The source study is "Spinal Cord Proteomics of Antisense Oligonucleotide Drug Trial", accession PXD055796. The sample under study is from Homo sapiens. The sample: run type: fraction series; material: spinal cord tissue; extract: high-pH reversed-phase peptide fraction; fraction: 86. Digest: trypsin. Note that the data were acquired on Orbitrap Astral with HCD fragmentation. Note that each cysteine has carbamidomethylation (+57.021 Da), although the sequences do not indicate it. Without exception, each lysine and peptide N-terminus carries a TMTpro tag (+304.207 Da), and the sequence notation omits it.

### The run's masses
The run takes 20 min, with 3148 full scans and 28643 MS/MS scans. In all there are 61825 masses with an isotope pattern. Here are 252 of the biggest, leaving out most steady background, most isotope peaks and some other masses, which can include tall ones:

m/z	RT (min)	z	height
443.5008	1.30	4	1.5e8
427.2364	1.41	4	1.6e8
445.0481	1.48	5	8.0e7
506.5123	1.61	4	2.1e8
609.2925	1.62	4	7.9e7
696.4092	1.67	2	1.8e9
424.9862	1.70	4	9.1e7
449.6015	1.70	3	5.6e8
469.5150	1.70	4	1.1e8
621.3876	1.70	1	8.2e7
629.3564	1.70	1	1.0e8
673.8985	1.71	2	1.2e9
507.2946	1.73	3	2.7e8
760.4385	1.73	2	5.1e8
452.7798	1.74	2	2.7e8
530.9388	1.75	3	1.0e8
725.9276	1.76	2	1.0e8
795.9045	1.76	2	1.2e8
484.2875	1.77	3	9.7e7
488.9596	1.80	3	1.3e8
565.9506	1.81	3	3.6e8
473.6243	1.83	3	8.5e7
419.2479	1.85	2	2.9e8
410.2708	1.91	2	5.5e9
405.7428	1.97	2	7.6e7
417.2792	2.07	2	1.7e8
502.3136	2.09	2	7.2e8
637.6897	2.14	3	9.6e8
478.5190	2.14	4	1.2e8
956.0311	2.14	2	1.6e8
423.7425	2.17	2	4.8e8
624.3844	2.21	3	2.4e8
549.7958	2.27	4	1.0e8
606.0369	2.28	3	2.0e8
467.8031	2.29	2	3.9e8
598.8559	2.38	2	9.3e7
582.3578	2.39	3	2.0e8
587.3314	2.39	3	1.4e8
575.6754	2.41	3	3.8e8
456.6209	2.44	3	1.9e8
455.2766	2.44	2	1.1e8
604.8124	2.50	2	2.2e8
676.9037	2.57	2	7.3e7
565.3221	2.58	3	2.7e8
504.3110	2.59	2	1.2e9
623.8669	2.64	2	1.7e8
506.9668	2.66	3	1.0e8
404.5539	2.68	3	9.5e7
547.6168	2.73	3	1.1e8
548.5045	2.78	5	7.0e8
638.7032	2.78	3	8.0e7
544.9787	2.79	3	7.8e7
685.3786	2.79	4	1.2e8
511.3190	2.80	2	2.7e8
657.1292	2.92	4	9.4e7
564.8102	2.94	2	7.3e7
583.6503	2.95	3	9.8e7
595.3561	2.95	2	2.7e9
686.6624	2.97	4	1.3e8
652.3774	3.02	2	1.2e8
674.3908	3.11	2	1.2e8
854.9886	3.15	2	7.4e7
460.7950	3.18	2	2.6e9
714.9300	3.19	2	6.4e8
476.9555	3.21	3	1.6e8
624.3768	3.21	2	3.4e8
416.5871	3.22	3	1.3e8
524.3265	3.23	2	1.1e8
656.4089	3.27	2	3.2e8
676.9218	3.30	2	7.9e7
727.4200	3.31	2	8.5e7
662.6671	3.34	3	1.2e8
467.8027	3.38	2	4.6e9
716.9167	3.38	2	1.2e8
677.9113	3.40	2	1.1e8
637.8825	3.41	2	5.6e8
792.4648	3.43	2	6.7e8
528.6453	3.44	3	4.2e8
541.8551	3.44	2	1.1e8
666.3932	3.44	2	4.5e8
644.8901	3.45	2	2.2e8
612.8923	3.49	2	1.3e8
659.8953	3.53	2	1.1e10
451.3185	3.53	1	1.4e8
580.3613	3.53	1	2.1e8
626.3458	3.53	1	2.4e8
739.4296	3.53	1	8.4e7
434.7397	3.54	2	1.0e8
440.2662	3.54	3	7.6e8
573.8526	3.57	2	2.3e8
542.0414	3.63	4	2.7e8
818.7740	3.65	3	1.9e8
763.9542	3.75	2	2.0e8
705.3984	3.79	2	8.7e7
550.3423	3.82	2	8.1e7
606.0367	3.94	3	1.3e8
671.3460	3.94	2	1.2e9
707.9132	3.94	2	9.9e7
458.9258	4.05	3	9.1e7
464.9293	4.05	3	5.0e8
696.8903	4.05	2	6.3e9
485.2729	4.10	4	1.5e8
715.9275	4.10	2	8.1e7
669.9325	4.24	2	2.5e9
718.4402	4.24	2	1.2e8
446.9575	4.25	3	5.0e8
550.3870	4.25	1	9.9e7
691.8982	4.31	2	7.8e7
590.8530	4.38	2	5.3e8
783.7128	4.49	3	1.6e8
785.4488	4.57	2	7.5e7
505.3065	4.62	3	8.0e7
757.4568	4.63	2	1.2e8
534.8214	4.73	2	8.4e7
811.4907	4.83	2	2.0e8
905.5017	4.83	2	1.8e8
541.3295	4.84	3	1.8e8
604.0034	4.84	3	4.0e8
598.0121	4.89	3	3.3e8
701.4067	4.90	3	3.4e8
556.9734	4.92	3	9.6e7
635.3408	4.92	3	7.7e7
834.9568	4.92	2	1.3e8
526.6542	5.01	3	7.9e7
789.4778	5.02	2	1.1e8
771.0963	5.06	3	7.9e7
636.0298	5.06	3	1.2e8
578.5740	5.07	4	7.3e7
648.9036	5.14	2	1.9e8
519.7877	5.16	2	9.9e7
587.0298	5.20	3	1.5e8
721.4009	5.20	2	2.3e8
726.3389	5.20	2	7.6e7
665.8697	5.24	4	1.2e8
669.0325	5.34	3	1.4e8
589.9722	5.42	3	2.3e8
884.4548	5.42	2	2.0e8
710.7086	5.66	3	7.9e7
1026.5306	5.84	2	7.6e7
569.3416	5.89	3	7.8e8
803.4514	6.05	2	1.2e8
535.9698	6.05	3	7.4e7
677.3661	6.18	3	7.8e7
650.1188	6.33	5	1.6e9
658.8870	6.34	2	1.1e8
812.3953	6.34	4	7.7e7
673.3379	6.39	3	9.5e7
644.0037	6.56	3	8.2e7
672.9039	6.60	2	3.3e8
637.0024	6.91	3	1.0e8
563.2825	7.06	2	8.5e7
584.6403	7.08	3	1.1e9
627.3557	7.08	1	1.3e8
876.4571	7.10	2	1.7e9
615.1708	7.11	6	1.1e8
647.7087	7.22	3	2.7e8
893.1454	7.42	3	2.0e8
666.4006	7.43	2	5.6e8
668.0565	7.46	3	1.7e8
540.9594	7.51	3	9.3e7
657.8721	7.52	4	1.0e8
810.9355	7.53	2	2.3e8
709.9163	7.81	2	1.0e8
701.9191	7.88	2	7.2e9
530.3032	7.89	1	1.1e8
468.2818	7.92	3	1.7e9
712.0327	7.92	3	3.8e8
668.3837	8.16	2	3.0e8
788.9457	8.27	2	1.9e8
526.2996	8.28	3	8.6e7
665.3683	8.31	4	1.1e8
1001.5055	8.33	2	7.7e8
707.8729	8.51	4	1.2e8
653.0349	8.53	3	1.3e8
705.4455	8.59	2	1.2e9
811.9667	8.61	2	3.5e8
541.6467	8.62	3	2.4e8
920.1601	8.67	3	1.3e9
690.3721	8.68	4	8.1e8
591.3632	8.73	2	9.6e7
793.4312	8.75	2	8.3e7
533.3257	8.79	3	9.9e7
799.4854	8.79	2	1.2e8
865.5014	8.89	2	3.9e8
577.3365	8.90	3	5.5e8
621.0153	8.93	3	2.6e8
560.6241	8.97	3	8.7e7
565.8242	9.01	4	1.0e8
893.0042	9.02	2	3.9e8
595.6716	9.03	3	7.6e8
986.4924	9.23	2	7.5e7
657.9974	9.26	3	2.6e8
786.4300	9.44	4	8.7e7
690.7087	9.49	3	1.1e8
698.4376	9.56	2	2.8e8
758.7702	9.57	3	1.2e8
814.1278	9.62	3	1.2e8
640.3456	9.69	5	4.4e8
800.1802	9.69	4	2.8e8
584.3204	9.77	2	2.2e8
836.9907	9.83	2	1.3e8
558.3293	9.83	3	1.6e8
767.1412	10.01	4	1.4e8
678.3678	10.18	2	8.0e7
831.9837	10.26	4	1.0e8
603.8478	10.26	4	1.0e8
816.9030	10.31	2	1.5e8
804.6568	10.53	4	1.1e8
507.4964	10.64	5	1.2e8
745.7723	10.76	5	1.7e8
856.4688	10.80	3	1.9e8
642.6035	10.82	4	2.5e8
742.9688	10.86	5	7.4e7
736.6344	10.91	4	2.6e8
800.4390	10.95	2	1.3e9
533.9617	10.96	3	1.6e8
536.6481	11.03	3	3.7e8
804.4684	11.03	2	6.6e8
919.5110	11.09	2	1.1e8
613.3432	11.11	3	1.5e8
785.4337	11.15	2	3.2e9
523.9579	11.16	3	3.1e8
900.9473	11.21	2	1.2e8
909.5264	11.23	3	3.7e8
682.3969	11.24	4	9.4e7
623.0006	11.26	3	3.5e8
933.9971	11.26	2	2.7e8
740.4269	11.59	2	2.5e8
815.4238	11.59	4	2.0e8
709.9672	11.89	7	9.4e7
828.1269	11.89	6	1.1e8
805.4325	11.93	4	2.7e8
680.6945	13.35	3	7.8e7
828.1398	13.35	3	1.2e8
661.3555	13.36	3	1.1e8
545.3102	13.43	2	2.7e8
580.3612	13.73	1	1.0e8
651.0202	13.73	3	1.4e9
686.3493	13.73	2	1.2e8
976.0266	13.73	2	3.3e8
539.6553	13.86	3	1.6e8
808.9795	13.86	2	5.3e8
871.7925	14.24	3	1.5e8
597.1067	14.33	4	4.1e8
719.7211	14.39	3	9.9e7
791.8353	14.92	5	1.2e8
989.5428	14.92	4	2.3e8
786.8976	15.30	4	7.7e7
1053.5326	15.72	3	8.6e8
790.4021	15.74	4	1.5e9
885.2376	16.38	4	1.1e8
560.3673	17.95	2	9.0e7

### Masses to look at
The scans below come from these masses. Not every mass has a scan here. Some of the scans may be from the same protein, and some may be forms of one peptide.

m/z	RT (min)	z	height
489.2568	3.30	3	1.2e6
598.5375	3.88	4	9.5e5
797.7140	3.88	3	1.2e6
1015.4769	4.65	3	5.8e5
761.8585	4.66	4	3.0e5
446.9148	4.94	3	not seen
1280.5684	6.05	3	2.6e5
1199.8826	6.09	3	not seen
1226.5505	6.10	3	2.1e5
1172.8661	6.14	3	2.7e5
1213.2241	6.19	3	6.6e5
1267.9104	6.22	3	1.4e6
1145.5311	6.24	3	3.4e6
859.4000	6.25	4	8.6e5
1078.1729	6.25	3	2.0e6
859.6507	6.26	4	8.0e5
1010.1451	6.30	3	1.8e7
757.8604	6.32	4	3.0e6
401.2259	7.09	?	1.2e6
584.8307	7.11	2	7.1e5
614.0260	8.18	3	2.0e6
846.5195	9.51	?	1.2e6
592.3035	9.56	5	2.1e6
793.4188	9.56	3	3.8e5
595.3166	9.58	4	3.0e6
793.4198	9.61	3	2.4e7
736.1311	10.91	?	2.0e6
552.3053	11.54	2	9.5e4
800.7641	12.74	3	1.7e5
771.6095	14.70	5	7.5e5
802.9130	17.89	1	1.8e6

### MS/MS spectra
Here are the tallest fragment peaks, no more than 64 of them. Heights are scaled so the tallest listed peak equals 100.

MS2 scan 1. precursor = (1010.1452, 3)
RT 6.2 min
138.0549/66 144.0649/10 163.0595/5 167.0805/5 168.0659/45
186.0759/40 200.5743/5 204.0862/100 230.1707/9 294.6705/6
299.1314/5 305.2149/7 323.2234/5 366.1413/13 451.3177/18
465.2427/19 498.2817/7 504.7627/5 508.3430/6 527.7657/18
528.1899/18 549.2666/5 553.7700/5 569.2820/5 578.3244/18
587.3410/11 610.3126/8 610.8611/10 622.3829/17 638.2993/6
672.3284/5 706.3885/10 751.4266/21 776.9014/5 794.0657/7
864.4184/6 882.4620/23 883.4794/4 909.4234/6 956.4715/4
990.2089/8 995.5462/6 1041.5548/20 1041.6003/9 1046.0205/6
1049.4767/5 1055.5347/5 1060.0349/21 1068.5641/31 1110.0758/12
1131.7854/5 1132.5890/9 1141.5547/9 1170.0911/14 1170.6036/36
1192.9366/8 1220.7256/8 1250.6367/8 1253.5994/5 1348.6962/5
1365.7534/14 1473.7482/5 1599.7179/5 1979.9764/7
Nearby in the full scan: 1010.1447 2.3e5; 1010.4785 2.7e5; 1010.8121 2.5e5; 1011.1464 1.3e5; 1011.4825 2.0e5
Annotation: ox HexNAc fragment 138.0549, ox HexNAc fragment 144.0649, ox HexNAc-2H2O 168.0659, ox HexNAc-H2O 186.0759, ox HexNAc 204.0862, tag ion 305.2149, ox HexHexNAc 366.1413, y1 451.3177, b1 465.2427, y6++ 498.2817, y2 508.3430, ox Hex2HexNAc 528.1899, b2 578.3244, y3 622.3829, b3 706.3885, y4 751.4266, y5 882.4620, y6 995.5462, Y0++ 1068.5641, b7 1141.5547, Y1++ 1170.0911
Likeliest peptide: CIQAN[Glycan:HexNAc2Hex3]YSLMENGK (confidence 0.90)

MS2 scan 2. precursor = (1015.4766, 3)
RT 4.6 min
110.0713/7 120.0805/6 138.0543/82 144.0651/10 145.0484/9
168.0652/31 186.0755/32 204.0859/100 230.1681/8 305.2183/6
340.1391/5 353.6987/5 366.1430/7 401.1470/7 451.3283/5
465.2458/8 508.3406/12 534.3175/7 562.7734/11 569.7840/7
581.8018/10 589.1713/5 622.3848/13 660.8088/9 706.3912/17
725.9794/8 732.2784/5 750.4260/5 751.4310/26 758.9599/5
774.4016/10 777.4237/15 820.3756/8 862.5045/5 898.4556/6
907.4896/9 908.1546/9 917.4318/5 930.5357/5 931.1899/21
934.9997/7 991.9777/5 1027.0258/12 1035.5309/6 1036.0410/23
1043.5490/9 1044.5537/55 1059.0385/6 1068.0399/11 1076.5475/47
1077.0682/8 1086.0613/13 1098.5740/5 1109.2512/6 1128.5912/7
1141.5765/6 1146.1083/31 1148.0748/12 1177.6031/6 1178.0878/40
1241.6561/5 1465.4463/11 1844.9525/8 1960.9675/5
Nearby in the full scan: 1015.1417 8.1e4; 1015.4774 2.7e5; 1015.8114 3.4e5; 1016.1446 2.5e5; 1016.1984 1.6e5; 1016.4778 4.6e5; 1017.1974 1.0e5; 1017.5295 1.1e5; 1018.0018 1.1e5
Annotation: ox HexNAc fragment 138.0543, ox HexNAc fragment 144.0651, ox HexNAc-2H2O 168.0652, ox HexNAc-H2O 186.0755, ox HexNAc 204.0859, ox HexHexNAc 366.1430, y1 451.3283, b1 465.2458, y2 508.3406, y3 622.3848, b3 706.3912, y4 751.4310, b4 777.4237, y5 898.4556, Y0++ 1076.5475, y7 1098.5740, b7 1141.5765, Y1++ 1178.0878
Likeliest peptide: CIQAN[Glycan:HexNAc2Hex3]YSLM[Oxidation]ENGK (confidence 0.90)

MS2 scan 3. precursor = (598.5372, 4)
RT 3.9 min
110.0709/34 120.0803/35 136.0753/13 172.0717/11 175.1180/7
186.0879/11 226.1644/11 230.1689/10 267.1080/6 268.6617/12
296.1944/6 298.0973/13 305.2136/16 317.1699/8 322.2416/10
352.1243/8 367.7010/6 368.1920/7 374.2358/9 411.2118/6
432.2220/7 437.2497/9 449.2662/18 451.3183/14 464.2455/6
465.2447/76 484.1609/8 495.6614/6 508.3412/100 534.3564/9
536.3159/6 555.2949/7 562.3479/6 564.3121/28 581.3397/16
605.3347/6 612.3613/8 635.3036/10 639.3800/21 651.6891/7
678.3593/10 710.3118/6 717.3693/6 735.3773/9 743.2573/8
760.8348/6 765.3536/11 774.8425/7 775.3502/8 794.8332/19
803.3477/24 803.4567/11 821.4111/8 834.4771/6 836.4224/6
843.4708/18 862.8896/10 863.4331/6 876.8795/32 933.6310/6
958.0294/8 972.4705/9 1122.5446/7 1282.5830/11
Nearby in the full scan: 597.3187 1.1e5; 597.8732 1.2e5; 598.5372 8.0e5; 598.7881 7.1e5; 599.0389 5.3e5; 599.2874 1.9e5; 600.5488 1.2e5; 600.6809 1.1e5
Annotation: immonium H 110.0709, immonium F 120.0803, internal-NG 172.0717, internal-GQ 186.0879, y1++ 226.1644, internal-HE 267.1080, internal-CH 298.0973, tag ion 305.2136, a1 437.2497, y1 451.3183, b1 465.2447, internal-CHEG 484.1609, y2 508.3412, a2 536.3159, y7++ 555.2949, b2 564.3121, y8++ 635.3036, y3 639.3800, b3 678.3593, b9++ 710.3118, b4-H2O 717.3693, b4 735.3773, b10++ 774.8425, b10++ iso1 775.3502, b11-NH3++ 794.8332, b11++ 803.3477, y5 843.4708, b5 863.4331, b12++ 876.8795, b7 1122.5446, b8 1282.5830
Likeliest peptide: CVNGQCVCHEGFMGK (confidence 0.99)

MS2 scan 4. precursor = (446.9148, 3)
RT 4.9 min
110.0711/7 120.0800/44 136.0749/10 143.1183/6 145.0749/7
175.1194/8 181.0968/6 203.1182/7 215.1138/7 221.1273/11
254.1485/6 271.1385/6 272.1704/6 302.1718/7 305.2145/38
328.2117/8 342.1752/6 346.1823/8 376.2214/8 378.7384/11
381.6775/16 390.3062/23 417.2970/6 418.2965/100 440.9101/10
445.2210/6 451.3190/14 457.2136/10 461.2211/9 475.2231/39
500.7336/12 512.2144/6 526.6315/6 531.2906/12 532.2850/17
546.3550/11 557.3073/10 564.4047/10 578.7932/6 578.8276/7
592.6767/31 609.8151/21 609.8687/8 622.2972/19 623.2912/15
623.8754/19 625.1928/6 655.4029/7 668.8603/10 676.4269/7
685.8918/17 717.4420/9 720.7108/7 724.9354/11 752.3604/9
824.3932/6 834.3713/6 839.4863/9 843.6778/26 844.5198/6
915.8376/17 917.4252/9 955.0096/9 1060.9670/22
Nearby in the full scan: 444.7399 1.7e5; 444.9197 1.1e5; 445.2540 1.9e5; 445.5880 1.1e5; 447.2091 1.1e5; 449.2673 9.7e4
Annotation: immonium F 120.0800, y1 175.1194, y2-NH3 215.1138, tag ion 305.2145, y3 346.1823, a1 390.3062, b1 418.2965, parent-H2O+++ 440.9101, y4-H2O 457.2136, y8++ 461.2211, y4 475.2231, y5 622.2972, b4 717.4420, y7 824.3932
Likeliest peptide: IPTTFENGR (confidence 0.99)

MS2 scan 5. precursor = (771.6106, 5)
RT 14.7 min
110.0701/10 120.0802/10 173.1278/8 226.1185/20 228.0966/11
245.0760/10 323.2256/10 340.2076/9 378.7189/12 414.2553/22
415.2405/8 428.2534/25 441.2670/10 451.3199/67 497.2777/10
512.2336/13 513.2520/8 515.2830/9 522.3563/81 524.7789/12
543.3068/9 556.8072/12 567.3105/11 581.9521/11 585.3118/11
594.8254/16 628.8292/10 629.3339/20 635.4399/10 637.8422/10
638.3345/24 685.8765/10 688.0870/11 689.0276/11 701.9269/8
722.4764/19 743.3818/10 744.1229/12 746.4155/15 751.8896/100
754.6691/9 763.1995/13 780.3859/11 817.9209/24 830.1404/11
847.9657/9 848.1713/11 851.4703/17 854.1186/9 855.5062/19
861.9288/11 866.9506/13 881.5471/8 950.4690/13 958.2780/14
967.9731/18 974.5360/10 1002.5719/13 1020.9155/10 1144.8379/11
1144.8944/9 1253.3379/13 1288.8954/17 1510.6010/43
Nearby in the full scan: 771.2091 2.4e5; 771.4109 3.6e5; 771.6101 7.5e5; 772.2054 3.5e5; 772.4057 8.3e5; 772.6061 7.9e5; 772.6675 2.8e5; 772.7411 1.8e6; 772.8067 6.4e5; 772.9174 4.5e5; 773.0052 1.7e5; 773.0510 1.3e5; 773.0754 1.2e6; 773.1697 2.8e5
Annotation: immonium H 110.0701, internal-PQ 226.1185, internal-DE 245.0760, b4++ 378.7189, b5++ 428.2534, y1 451.3199, b7++ 515.2830, y2 522.3563, b8-H2O++ 556.8072, b9-H2O++ 585.3118, b10-H2O++ 628.8292, b10-H2O++ iso1 629.3339, y3 635.4399, b10++ 637.8422, y4 722.4764, b12-NH3++ 743.3818, y12-NH3++ 746.4155, b12++ 751.8896, b5 855.5062, b14++ 866.9506, b16++ 967.9731
Likeliest peptide: HLSNVSSTGSIDMVDSPQLATLADEVSASLAK at M+2 (confidence 0.90)

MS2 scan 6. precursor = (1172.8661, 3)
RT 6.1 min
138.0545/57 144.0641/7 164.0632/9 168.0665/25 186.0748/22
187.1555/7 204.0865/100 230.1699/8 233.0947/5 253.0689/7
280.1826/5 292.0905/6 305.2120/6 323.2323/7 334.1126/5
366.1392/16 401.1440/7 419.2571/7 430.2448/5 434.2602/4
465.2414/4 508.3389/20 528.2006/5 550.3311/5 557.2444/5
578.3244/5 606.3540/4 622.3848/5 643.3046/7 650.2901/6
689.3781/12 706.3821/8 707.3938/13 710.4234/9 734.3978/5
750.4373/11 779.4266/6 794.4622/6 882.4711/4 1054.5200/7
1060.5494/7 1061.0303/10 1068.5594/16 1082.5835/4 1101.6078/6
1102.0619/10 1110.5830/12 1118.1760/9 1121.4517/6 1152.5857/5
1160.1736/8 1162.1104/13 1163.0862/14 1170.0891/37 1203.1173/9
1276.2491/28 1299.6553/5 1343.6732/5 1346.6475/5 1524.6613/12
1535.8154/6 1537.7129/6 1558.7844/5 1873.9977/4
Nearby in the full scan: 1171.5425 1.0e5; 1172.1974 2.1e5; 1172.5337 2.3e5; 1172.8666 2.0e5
Annotation: ox HexNAc fragment 138.0545, ox HexNAc fragment 144.0641, ox HexNAc-2H2O 168.0665, ox HexNAc-H2O 186.0748, ox HexNAc 204.0865, tag ion 305.2120, ox HexHexNAc 366.1392, b1 465.2414, y2 508.3389, ox Hex2HexNAc 528.2006, a2 550.3311, b2 578.3244, y3 622.3848, b3 706.3821, y4-NH3 734.3978, y5 882.4711, b6 1054.5200, Y0++ 1068.5594, y7 1082.5835, Y1++ 1170.0891, y11 1558.7844
Likeliest peptide: CIQAN[Glycan:HexNAc2Hex6]YSLMENGK at M+2 (confidence 0.90)

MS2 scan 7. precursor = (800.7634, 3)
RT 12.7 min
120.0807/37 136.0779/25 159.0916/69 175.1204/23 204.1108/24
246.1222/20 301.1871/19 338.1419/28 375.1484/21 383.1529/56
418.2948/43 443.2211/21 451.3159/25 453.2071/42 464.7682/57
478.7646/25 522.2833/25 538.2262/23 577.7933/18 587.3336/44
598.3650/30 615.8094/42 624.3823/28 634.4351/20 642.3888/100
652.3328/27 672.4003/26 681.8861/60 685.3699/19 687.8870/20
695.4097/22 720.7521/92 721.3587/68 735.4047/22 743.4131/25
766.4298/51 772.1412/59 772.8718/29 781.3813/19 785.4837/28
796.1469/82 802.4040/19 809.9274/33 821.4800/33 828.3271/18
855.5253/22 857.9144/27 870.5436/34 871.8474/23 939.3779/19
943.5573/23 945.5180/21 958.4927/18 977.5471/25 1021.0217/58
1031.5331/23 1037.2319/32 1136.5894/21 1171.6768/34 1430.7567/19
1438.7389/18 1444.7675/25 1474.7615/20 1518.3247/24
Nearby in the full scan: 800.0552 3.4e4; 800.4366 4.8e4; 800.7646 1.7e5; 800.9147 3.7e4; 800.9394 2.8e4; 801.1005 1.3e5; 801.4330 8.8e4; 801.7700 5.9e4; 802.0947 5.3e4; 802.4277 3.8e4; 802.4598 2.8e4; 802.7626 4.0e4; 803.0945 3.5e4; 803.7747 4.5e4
Annotation: immonium W 159.0916, y1 175.1204, b1 418.2948, b5++ 478.7646, b6++ 522.2833, b7-H2O++ 577.7933, b3-H2O 624.3823, b3 642.3888, y6 672.4003, y7 785.4837, y9 943.5573, y11 1171.6768, y14 1444.7675
Likeliest peptide: LSHWQSEGVEASILAELAR (confidence 0.99)

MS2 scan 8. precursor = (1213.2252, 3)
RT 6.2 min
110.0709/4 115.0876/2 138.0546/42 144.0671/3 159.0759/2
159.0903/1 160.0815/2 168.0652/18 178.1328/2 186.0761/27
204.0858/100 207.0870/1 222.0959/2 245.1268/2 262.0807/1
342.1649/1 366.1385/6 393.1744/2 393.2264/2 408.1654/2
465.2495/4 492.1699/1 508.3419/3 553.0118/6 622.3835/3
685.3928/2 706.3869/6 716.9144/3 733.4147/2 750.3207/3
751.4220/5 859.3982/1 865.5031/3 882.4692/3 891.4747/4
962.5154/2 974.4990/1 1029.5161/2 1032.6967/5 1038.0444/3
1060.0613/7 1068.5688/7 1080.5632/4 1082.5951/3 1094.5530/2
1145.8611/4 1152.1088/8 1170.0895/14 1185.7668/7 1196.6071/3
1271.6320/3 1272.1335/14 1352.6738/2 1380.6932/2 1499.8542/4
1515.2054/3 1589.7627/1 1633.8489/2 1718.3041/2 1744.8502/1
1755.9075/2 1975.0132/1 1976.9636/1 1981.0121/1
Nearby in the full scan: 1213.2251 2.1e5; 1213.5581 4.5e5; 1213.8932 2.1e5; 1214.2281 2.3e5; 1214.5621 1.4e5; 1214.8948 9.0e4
Annotation: ox HexNAc fragment 138.0546, ox HexNAc fragment 144.0671, ox HexNAc-2H2O 168.0652, ox HexNAc-H2O 186.0761, ox HexNAc 204.0858, ox HexHexNAc 366.1385, b1 465.2495, y2 508.3419, y3 622.3835, b3 706.3869, y4-H2O 733.4147, y4 751.4220, y5 882.4692, b5 891.4747, Y0++ 1068.5688, y7 1082.5951, Y1++ 1170.0895, Y2++ 1271.6320, Y3++ 1352.6738
Likeliest peptide: CIQAN[Glycan:HexNAc5Hex3]YSLMENGK (confidence 0.90)

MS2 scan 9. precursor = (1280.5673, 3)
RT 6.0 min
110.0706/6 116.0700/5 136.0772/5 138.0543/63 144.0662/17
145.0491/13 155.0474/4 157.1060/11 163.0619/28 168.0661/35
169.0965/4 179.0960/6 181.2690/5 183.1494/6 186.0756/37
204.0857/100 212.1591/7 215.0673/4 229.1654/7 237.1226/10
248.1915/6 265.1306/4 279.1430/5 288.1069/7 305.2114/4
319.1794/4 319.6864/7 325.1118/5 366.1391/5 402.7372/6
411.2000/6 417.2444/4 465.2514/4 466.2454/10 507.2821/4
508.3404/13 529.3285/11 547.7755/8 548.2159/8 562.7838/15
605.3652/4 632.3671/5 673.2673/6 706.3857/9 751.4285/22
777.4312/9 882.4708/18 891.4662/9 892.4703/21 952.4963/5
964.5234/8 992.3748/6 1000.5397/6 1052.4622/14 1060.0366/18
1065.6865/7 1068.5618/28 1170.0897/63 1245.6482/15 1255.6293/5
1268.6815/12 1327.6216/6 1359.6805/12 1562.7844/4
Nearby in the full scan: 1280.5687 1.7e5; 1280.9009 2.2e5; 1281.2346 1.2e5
Annotation: immonium Y 136.0772, ox HexNAc fragment 138.0543, ox HexNAc fragment 144.0662, ox HexNAc-2H2O 168.0661, ox HexNAc-H2O 186.0756, ox HexNAc 204.0857, ox HexHexNAc 366.1391, b1 465.2514, y2 508.3404, y3-NH3 605.3652, b3 706.3857, y4 751.4285, b4 777.4312, y5 882.4708, b5 891.4662, b5 iso1 892.4703, Y0++ 1068.5618, Y1++ 1170.0897, y8 1245.6482, y9 1359.6805
Likeliest peptide: CIQAN[Glycan:HexNAc2Hex8]YSLMENGK at M+1 (confidence 0.90)

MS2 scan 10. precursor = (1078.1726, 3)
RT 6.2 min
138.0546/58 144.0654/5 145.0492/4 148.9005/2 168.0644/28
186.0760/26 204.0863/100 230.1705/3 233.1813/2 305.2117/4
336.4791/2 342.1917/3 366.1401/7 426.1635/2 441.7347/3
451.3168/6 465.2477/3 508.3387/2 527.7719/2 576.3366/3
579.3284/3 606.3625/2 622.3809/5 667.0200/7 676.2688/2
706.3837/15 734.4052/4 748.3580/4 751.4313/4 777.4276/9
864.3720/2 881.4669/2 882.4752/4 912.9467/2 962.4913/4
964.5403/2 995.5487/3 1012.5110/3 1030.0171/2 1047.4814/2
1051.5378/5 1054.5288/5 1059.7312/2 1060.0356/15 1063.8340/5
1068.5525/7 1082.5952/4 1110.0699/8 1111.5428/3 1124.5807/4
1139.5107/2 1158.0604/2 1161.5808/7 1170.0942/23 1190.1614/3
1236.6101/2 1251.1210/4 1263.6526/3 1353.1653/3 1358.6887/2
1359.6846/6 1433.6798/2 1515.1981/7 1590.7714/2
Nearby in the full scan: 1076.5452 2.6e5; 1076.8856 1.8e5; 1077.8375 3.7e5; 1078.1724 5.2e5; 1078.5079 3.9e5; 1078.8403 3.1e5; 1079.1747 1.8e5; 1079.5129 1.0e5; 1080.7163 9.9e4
Annotation: ox HexNAc fragment 138.0546, ox HexNAc fragment 144.0654, ox HexNAc-2H2O 168.0644, ox HexNAc-H2O 186.0760, ox HexNAc 204.0863, tag ion 305.2117, ox HexHexNAc 366.1401, y5++ 441.7347, y1 451.3168, b1 465.2477, y2 508.3387, y3 622.3809, b3 706.3837, y4-NH3 734.4052, y4 751.4313, b4 777.4276, y5 882.4752, y6 995.5487, b6 1054.5288, Y0++ 1068.5525, y7 1082.5952, Y1++ 1170.0942, y9 1359.6846, Y4++ 1433.6798
Likeliest peptide: CIQAN[Glycan:HexNAc3Hex3]YSLMENGK at M+1 (confidence 0.90)

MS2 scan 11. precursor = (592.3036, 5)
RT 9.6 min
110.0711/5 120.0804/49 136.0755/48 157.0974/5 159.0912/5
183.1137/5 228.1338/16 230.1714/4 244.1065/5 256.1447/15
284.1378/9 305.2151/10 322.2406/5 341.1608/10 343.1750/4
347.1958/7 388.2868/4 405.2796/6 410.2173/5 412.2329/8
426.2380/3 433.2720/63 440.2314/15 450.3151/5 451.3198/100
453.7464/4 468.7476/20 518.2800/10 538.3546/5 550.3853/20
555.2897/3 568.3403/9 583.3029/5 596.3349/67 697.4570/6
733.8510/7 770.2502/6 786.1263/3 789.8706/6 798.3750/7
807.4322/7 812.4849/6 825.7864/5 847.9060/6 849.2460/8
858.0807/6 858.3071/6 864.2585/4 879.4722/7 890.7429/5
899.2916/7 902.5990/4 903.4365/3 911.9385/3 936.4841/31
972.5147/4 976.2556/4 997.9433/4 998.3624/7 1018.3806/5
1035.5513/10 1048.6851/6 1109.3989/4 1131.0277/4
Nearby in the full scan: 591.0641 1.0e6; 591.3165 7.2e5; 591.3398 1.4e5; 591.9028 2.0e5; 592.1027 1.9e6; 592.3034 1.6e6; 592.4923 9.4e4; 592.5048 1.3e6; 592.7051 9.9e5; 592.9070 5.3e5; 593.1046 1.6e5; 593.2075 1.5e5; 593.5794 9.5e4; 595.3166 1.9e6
Annotation: immonium H 110.0711, immonium F 120.0804, immonium Y 136.0755, internal-GV 157.0974, immonium W 159.0912, internal-VQ 228.1338, internal-WG 244.1065, internal-PW-CO 256.1447, internal-PW 284.1378, tag ion 305.2151, internal-PWG 341.1608, internal-WGV 343.1750, a1 405.2796, b1 433.2720, internal-PWGV 440.2314, y1 451.3198, y2 550.3853, y6++ 555.2897, a2 568.3403, b2 596.3349, y3 697.4570, y9++ 733.8510, y10++ 798.3750, y4 812.4849, y11++ 847.9060, b4 879.4722, y12++ 911.9385, b5 936.4841, y5 972.5147, b6 1035.5513
Likeliest peptide: QYPWGVVQVENENHCDFVK at M+1 (confidence 0.99)

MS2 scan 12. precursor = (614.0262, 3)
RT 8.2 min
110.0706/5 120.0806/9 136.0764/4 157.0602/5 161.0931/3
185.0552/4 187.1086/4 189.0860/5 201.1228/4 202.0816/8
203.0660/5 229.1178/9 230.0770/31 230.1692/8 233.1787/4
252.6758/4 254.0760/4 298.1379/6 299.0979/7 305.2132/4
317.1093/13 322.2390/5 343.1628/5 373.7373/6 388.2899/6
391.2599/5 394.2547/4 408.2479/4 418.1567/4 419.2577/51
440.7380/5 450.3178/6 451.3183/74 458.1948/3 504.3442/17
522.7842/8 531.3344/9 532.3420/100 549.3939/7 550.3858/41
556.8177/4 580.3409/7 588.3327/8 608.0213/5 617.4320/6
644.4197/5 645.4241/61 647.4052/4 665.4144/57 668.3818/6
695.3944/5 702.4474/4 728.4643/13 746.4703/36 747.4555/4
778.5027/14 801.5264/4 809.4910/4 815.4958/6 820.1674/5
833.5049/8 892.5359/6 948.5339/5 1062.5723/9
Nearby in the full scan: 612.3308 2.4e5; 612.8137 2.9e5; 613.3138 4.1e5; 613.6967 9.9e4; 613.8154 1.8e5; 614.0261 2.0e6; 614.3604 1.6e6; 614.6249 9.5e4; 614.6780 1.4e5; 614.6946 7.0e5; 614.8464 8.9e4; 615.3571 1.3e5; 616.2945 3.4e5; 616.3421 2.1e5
Annotation: internal-TS-CO 161.0931, internal-SN[Deamidated]-H2O 185.0552, internal-TS 189.0860, internal-ID-CO 201.1228, internal-N[Deamidated]N-CO 202.0816, internal-SN[Deamidated] 203.0660, internal-ID 229.1178, internal-N[Deamidated]N 230.0770, internal-SN[Deamidated]N-H2O 299.0979, tag ion 305.2132, internal-SN[Deamidated]N 317.1093, internal-N[Deamidated]NI 343.1628, a1 391.2599, internal-TSN[Deamidated]N 418.1567, b1 419.2577, y1 451.3183, a2 504.3442, b2 532.3420, y2 550.3858, parent-H2O+++ 608.0213, a3 617.4320, b3 645.4241, y3-H2O 647.4052, y3 665.4144, b4-H2O 728.4643, b4 746.4703, y4 778.5027, b5-H2O 815.4958, b5 833.5049, y5 892.5359, b6 948.5339, b7 1062.5723
Likeliest peptide: NILTSN[Deamidated]NIDVK (confidence 0.95)

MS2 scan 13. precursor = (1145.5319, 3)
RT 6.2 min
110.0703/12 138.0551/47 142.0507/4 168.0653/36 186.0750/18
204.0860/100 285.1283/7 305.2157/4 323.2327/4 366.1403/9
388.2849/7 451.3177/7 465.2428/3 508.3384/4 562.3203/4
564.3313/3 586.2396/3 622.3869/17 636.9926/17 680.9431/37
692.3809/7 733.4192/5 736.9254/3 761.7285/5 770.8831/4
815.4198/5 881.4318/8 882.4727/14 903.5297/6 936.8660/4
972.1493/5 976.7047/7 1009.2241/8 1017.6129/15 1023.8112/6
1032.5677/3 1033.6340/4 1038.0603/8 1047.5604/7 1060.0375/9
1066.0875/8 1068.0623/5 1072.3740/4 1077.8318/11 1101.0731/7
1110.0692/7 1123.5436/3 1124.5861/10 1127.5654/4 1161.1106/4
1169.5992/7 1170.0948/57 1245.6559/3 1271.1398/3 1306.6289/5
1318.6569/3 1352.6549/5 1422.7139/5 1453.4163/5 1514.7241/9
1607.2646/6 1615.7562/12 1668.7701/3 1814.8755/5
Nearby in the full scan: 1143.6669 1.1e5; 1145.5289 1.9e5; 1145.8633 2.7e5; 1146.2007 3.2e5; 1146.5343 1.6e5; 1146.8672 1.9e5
Annotation: ox HexNAc fragment 138.0551, ox HexNAc-2H2O 168.0653, ox HexNAc-H2O 186.0750, ox HexNAc 204.0860, tag ion 305.2157, ox HexHexNAc 366.1403, y1 451.3177, b1 465.2428, y2 508.3384, y3 622.3869, y4-H2O 733.4192, y11-H2O++ 770.8831, y5 882.4727, b7-H2O 1123.5436, Y1++ 1170.0948, y8 1245.6559, Y3++ 1352.6549, b10 1514.7241, b12-NH3 1668.7701
Likeliest peptide: CIQAN[Glycan:HexNAc4Hex3]YSLMENGK (confidence 0.90)

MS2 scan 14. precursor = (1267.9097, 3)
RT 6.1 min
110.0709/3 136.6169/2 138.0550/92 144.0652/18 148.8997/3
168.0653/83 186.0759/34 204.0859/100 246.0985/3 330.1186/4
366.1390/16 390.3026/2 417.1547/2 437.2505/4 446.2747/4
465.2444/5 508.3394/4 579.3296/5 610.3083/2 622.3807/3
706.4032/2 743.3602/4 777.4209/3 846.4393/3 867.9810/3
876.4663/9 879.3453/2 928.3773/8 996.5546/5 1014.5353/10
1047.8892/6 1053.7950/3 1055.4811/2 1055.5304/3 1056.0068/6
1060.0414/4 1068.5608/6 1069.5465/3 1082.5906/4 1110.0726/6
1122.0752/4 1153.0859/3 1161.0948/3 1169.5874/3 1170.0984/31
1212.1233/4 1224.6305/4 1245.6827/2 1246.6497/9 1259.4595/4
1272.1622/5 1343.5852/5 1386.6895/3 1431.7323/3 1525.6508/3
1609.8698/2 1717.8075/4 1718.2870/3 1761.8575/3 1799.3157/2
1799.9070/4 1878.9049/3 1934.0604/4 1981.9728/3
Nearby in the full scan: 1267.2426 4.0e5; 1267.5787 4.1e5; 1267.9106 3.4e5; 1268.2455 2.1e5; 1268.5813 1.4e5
Annotation: ox HexNAc fragment 138.0550, ox HexNAc fragment 144.0652, ox HexNAc-2H2O 168.0653, ox HexNAc-H2O 186.0759, ox HexNAc 204.0859, ox HexHexNAc 366.1390, a1 437.2505, b1 465.2444, y2 508.3394, y3 622.3807, b4 777.4209, Y0++ 1068.5608, y7 1082.5906, Y1++ 1170.0984
Likeliest peptide: CIQAN[Glycan:HexNAc5Hex4]YSLMENGK at M+2 (confidence 0.90)

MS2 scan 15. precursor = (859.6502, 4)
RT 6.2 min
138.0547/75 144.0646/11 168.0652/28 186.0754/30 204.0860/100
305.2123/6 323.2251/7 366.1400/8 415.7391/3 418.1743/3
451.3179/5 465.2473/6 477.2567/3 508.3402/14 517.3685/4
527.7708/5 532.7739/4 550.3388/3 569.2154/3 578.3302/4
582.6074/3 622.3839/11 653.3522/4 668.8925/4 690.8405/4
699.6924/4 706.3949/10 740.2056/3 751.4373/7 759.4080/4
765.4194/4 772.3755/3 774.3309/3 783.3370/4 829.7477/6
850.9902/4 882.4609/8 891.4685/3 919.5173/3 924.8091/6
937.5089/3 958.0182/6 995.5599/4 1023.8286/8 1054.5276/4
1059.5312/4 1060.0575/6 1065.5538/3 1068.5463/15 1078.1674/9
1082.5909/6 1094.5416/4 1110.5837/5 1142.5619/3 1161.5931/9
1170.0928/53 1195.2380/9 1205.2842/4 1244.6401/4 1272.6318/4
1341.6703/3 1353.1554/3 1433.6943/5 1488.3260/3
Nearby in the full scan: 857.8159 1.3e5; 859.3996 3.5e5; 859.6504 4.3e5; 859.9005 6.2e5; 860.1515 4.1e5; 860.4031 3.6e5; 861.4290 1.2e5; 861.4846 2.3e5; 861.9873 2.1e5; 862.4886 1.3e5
Annotation: ox HexNAc fragment 138.0547, ox HexNAc fragment 144.0646, ox HexNAc-2H2O 168.0652, ox HexNAc-H2O 186.0754, ox HexNAc 204.0860, tag ion 305.2123, ox HexHexNAc 366.1400, y1 451.3179, b1 465.2473, y2 508.3402, a2 550.3388, b2 578.3302, y3 622.3839, b3 706.3949, y4 751.4373, b4-H2O 759.4080, y5 882.4609, b5 891.4685, y6 995.5599, b6 1054.5276, y7-NH3 1065.5538, Y0++ 1068.5463, y7 1082.5909, Y1++ 1170.0928, y9-H2O 1341.6703, Y4++ 1433.6943
Likeliest peptide: CIQAN[Glycan:HexNAc4Hex3]YSLMENGK at M+1 (confidence 0.90)

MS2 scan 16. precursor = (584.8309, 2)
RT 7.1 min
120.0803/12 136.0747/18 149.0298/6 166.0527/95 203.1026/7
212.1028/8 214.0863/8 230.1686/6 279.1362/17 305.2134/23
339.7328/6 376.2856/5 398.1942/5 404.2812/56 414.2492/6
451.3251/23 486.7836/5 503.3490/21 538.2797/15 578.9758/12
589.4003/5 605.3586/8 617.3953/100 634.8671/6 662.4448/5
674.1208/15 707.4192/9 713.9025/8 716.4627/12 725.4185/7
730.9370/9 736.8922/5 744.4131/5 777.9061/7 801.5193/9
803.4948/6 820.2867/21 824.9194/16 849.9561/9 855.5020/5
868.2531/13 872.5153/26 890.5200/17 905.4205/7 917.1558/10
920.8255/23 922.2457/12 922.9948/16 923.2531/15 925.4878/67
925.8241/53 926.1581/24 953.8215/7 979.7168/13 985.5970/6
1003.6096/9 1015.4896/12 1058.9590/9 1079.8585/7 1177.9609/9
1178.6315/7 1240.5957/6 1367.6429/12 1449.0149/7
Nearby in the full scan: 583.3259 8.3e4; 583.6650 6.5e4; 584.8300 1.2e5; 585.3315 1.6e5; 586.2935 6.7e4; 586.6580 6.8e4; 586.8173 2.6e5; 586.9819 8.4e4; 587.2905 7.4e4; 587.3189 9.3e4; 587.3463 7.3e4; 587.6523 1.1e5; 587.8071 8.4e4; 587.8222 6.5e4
Annotation: y1 166.0527, y2 279.1362, tag ion 305.2134, a1 376.2856, b1 404.2812, b2 503.3490, a3 589.4003, b3 617.3953, b4 716.4627, b5 803.4948, b6-H2O 872.5153, b6 890.5200, b7-H2O 985.5970, b7 1003.6096
Likeliest peptide: VVNVSSIM[Oxidation] (confidence 0.99)

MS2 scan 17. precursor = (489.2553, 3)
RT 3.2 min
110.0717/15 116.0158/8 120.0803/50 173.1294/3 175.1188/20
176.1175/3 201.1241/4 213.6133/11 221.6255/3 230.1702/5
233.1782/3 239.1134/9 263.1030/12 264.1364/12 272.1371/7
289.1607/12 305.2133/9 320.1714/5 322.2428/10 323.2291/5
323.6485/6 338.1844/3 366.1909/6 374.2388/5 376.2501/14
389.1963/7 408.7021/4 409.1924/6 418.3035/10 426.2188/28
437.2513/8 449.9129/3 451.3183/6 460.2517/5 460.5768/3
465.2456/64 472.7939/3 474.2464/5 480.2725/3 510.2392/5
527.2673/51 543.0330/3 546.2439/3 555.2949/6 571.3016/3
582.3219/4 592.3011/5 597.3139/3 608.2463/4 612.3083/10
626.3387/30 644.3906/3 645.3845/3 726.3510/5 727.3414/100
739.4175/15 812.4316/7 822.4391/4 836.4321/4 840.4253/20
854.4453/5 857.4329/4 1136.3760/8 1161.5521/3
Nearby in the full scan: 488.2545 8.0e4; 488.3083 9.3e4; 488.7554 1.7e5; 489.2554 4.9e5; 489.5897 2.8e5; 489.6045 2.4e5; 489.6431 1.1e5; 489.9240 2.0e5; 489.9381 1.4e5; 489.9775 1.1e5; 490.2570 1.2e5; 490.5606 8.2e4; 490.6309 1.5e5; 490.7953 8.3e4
Annotation: immonium H 110.0717, immonium F 120.0803, internal-VT-CO 173.1294, y1 175.1188, internal-VT 201.1241, y3++ 213.6133, internal-TH 239.1134, internal-FD 263.1030, y4++ 264.1364, y2-NH3 272.1371, y2 289.1607, tag ion 305.2133, y3-NH3 409.1924, y3 426.2188, a1 437.2513, b1 465.2456, y4-NH3 510.2392, y4 527.2673, b2 612.3083, y5 626.3387, b3 727.3414, y6 739.4175, a4 812.4316, y7-H2O 836.4321, b4 840.4253, y7 854.4453
Likeliest peptide: CFDLVTHNR (confidence 0.99)

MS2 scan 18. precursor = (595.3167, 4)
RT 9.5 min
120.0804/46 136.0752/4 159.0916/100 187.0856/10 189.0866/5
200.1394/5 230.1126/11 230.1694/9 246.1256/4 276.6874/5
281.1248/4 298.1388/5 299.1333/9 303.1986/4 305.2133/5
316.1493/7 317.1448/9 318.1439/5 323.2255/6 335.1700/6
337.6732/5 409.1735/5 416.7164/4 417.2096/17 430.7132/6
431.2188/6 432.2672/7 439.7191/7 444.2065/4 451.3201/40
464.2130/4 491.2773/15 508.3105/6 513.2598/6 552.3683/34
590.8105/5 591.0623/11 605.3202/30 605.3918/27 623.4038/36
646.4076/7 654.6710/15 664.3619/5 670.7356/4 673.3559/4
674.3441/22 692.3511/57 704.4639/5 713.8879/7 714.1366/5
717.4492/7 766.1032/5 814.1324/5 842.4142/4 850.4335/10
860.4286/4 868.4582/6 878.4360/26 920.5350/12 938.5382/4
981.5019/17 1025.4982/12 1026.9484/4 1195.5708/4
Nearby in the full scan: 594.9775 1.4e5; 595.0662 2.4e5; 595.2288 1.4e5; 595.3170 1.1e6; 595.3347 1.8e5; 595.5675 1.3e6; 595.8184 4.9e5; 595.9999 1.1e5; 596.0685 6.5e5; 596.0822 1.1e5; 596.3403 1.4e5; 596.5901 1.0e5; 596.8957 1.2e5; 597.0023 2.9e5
Annotation: immonium F 120.0804, immonium W 159.0916, internal-ST 189.0866, internal-TQ 230.1126, y2++ 276.6874, internal-VDT-H2O 298.1388, internal-STQ-H2O 299.1333, y3-H2O++ 303.1986, tag ion 305.2133, internal-VDT 316.1493, internal-STQ 317.1448, internal-TQVD 444.2065, y1 451.3201, internal-FSTQ 464.2130, b2 491.2773, y2 552.3683, parent-H2O++++ 590.8105, parent-NH3++++ 591.0623, b3 605.3202, y3-H2O 605.3918, y3 623.4038, a4 664.3619, b4-H2O 674.3441, b4 692.3511, y4-H2O 704.4639, a5 850.4335, b5-H2O 860.4286, b5 878.4360, y6-H2O 920.5350, y6 938.5382, b6 1025.4982, b8-H2O 1195.5708
Likeliest peptide: GENSWFSTQVDTVATK (confidence 0.99)

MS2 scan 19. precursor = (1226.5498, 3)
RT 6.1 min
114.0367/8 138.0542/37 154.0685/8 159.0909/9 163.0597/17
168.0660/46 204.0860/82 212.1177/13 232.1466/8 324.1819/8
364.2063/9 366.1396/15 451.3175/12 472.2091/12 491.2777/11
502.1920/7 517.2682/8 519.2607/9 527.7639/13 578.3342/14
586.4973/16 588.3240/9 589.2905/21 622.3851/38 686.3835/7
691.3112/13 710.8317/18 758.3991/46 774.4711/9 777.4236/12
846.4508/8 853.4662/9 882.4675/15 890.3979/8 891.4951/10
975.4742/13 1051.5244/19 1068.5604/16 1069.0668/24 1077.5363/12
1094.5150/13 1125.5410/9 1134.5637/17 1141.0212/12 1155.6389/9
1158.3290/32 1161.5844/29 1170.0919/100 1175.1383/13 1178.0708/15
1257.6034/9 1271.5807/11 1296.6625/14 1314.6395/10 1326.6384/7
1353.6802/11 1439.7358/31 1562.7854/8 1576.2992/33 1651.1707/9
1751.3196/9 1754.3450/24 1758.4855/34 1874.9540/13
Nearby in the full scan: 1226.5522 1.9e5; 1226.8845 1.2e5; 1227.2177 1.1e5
Annotation: ox HexNAc fragment 138.0542, ox HexNAc-2H2O 168.0660, ox HexNAc 204.0860, ox HexHexNAc 366.1396, y1 451.3175, b2 578.3342, y3 622.3851, b4 777.4236, y5 882.4675, Y0++ 1068.5604, Y0++ iso1 1069.0668, Y1++ 1170.0919
Likeliest peptide: CIQAN[Glycan:HexNAc2Hex7]YSLMENGK at M+1 (confidence 0.90)

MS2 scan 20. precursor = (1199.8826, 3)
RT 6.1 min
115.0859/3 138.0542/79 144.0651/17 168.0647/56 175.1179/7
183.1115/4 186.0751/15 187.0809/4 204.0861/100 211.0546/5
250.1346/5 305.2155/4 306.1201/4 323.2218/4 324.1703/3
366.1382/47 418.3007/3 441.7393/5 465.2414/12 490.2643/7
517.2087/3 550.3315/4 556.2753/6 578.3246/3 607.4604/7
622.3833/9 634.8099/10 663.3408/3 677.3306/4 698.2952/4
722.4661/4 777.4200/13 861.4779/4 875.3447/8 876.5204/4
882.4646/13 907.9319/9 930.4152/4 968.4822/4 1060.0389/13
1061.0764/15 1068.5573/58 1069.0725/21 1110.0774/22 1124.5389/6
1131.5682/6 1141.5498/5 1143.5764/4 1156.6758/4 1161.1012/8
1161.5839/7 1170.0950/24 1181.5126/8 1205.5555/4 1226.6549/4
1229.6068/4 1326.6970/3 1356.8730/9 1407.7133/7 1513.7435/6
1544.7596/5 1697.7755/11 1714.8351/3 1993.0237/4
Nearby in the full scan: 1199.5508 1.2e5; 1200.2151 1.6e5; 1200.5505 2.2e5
Annotation: ox HexNAc fragment 138.0542, ox HexNAc fragment 144.0651, ox HexNAc-2H2O 168.0647, ox HexNAc-H2O 186.0751, ox HexNAc-H2O iso1 187.0809, ox HexNAc 204.0861, ox HexHexNAc 366.1382, y5++ 441.7393, b1 465.2414, a2 550.3315, b2 578.3246, y3 622.3833, b4 777.4200, y5 882.4646, Y0++ 1068.5573, b7-NH3 1124.5389, b7 1141.5498, Y1++ 1170.0950
Likeliest peptide: CIQAN[Glycan:HexNAc4Hex4]YSLMENGK at M+1 (confidence 0.90)

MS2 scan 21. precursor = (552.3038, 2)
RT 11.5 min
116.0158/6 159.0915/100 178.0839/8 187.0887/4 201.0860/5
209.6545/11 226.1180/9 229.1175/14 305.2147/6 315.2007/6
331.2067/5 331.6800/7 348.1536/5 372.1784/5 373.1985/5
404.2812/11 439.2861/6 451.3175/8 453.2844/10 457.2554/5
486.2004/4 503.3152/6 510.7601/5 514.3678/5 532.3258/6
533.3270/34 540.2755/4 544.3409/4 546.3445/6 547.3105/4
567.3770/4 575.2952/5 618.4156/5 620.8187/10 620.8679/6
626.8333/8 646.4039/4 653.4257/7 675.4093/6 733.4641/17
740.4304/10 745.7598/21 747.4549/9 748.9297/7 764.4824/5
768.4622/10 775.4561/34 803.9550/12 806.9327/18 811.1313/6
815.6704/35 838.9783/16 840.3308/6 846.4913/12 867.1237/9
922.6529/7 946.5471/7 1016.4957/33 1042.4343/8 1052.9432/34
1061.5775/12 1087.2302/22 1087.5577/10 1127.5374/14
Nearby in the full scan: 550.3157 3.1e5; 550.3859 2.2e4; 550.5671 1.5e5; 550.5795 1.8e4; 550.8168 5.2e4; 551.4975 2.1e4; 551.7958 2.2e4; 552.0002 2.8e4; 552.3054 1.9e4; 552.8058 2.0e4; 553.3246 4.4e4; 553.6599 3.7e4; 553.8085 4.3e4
Annotation: nothing assigned
Likeliest peptide: unassigned

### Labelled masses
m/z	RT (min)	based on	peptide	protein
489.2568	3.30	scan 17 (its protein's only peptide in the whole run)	CFDLVTHNR	ASAP3 (rests on one peptide)
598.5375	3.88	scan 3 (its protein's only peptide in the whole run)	CVNGQCVCHEGFMGK	TNC (rests on one peptide)
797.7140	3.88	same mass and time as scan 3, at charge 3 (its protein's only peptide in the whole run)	CVNGQCVCHEGFMGK	TNC (rests on one peptide)
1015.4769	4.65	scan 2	CIQAN[Glycan:HexNAc2Hex3]YSLM[Oxidation]ENGK	APOD
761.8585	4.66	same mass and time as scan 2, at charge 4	CIQAN[Glycan:HexNAc2Hex3]YSLM[Oxidation]ENGK	APOD
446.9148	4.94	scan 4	IPTTFENGR	APOD
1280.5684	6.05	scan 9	CIQAN[Glycan:HexNAc2Hex8]YSLMENGK at M+1	APOD
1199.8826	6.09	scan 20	CIQAN[Glycan:HexNAc4Hex4]YSLMENGK at M+1	APOD
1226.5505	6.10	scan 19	CIQAN[Glycan:HexNAc2Hex7]YSLMENGK at M+1	APOD
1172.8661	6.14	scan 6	CIQAN[Glycan:HexNAc2Hex6]YSLMENGK at M+2	APOD
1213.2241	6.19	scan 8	CIQAN[Glycan:HexNAc5Hex3]YSLMENGK	APOD
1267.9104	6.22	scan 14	CIQAN[Glycan:HexNAc5Hex4]YSLMENGK at M+2	APOD
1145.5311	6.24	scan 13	CIQAN[Glycan:HexNAc4Hex3]YSLMENGK	APOD
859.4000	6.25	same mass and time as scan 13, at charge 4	CIQAN[Glycan:HexNAc4Hex3]YSLMENGK	APOD
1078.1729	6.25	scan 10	CIQAN[Glycan:HexNAc3Hex3]YSLMENGK at M+1	APOD
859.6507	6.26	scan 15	CIQAN[Glycan:HexNAc4Hex3]YSLMENGK at M+1	APOD
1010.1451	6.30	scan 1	CIQAN[Glycan:HexNAc2Hex3]YSLMENGK	APOD
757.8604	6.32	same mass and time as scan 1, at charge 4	CIQAN[Glycan:HexNAc2Hex3]YSLMENGK	APOD
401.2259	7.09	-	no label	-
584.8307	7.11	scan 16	VVNVSSIM[Oxidation]	CBR1
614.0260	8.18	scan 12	NILTSN[Deamidated]NIDVK	APOD
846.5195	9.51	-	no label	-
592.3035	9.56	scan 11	QYPWGVVQVENENHCDFVK at M+1	SEPTIN8 (or a close relative)
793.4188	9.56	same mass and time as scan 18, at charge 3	GENSWFSTQVDTVATK	SLC3A2
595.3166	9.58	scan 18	GENSWFSTQVDTVATK	SLC3A2
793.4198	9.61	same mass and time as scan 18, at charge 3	GENSWFSTQVDTVATK	SLC3A2
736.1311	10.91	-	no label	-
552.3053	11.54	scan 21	no label	-
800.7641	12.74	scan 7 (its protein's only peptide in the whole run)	LSHWQSEGVEASILAELAR	PIGQ (rests on one peptide)
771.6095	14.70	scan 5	HLSNVSSTGSIDMVDSPQLATLADEVSASLAK at M+2	MAPT
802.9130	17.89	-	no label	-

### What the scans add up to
- Scans 1, 2, 4, 6, 8, 9, 10, 12, 13, 14, 15, 19 and 20: 3 peptides of Apolipoprotein D (APOD, P05090). These scans cover residues 52-73 and 165-175 of its 189 residues.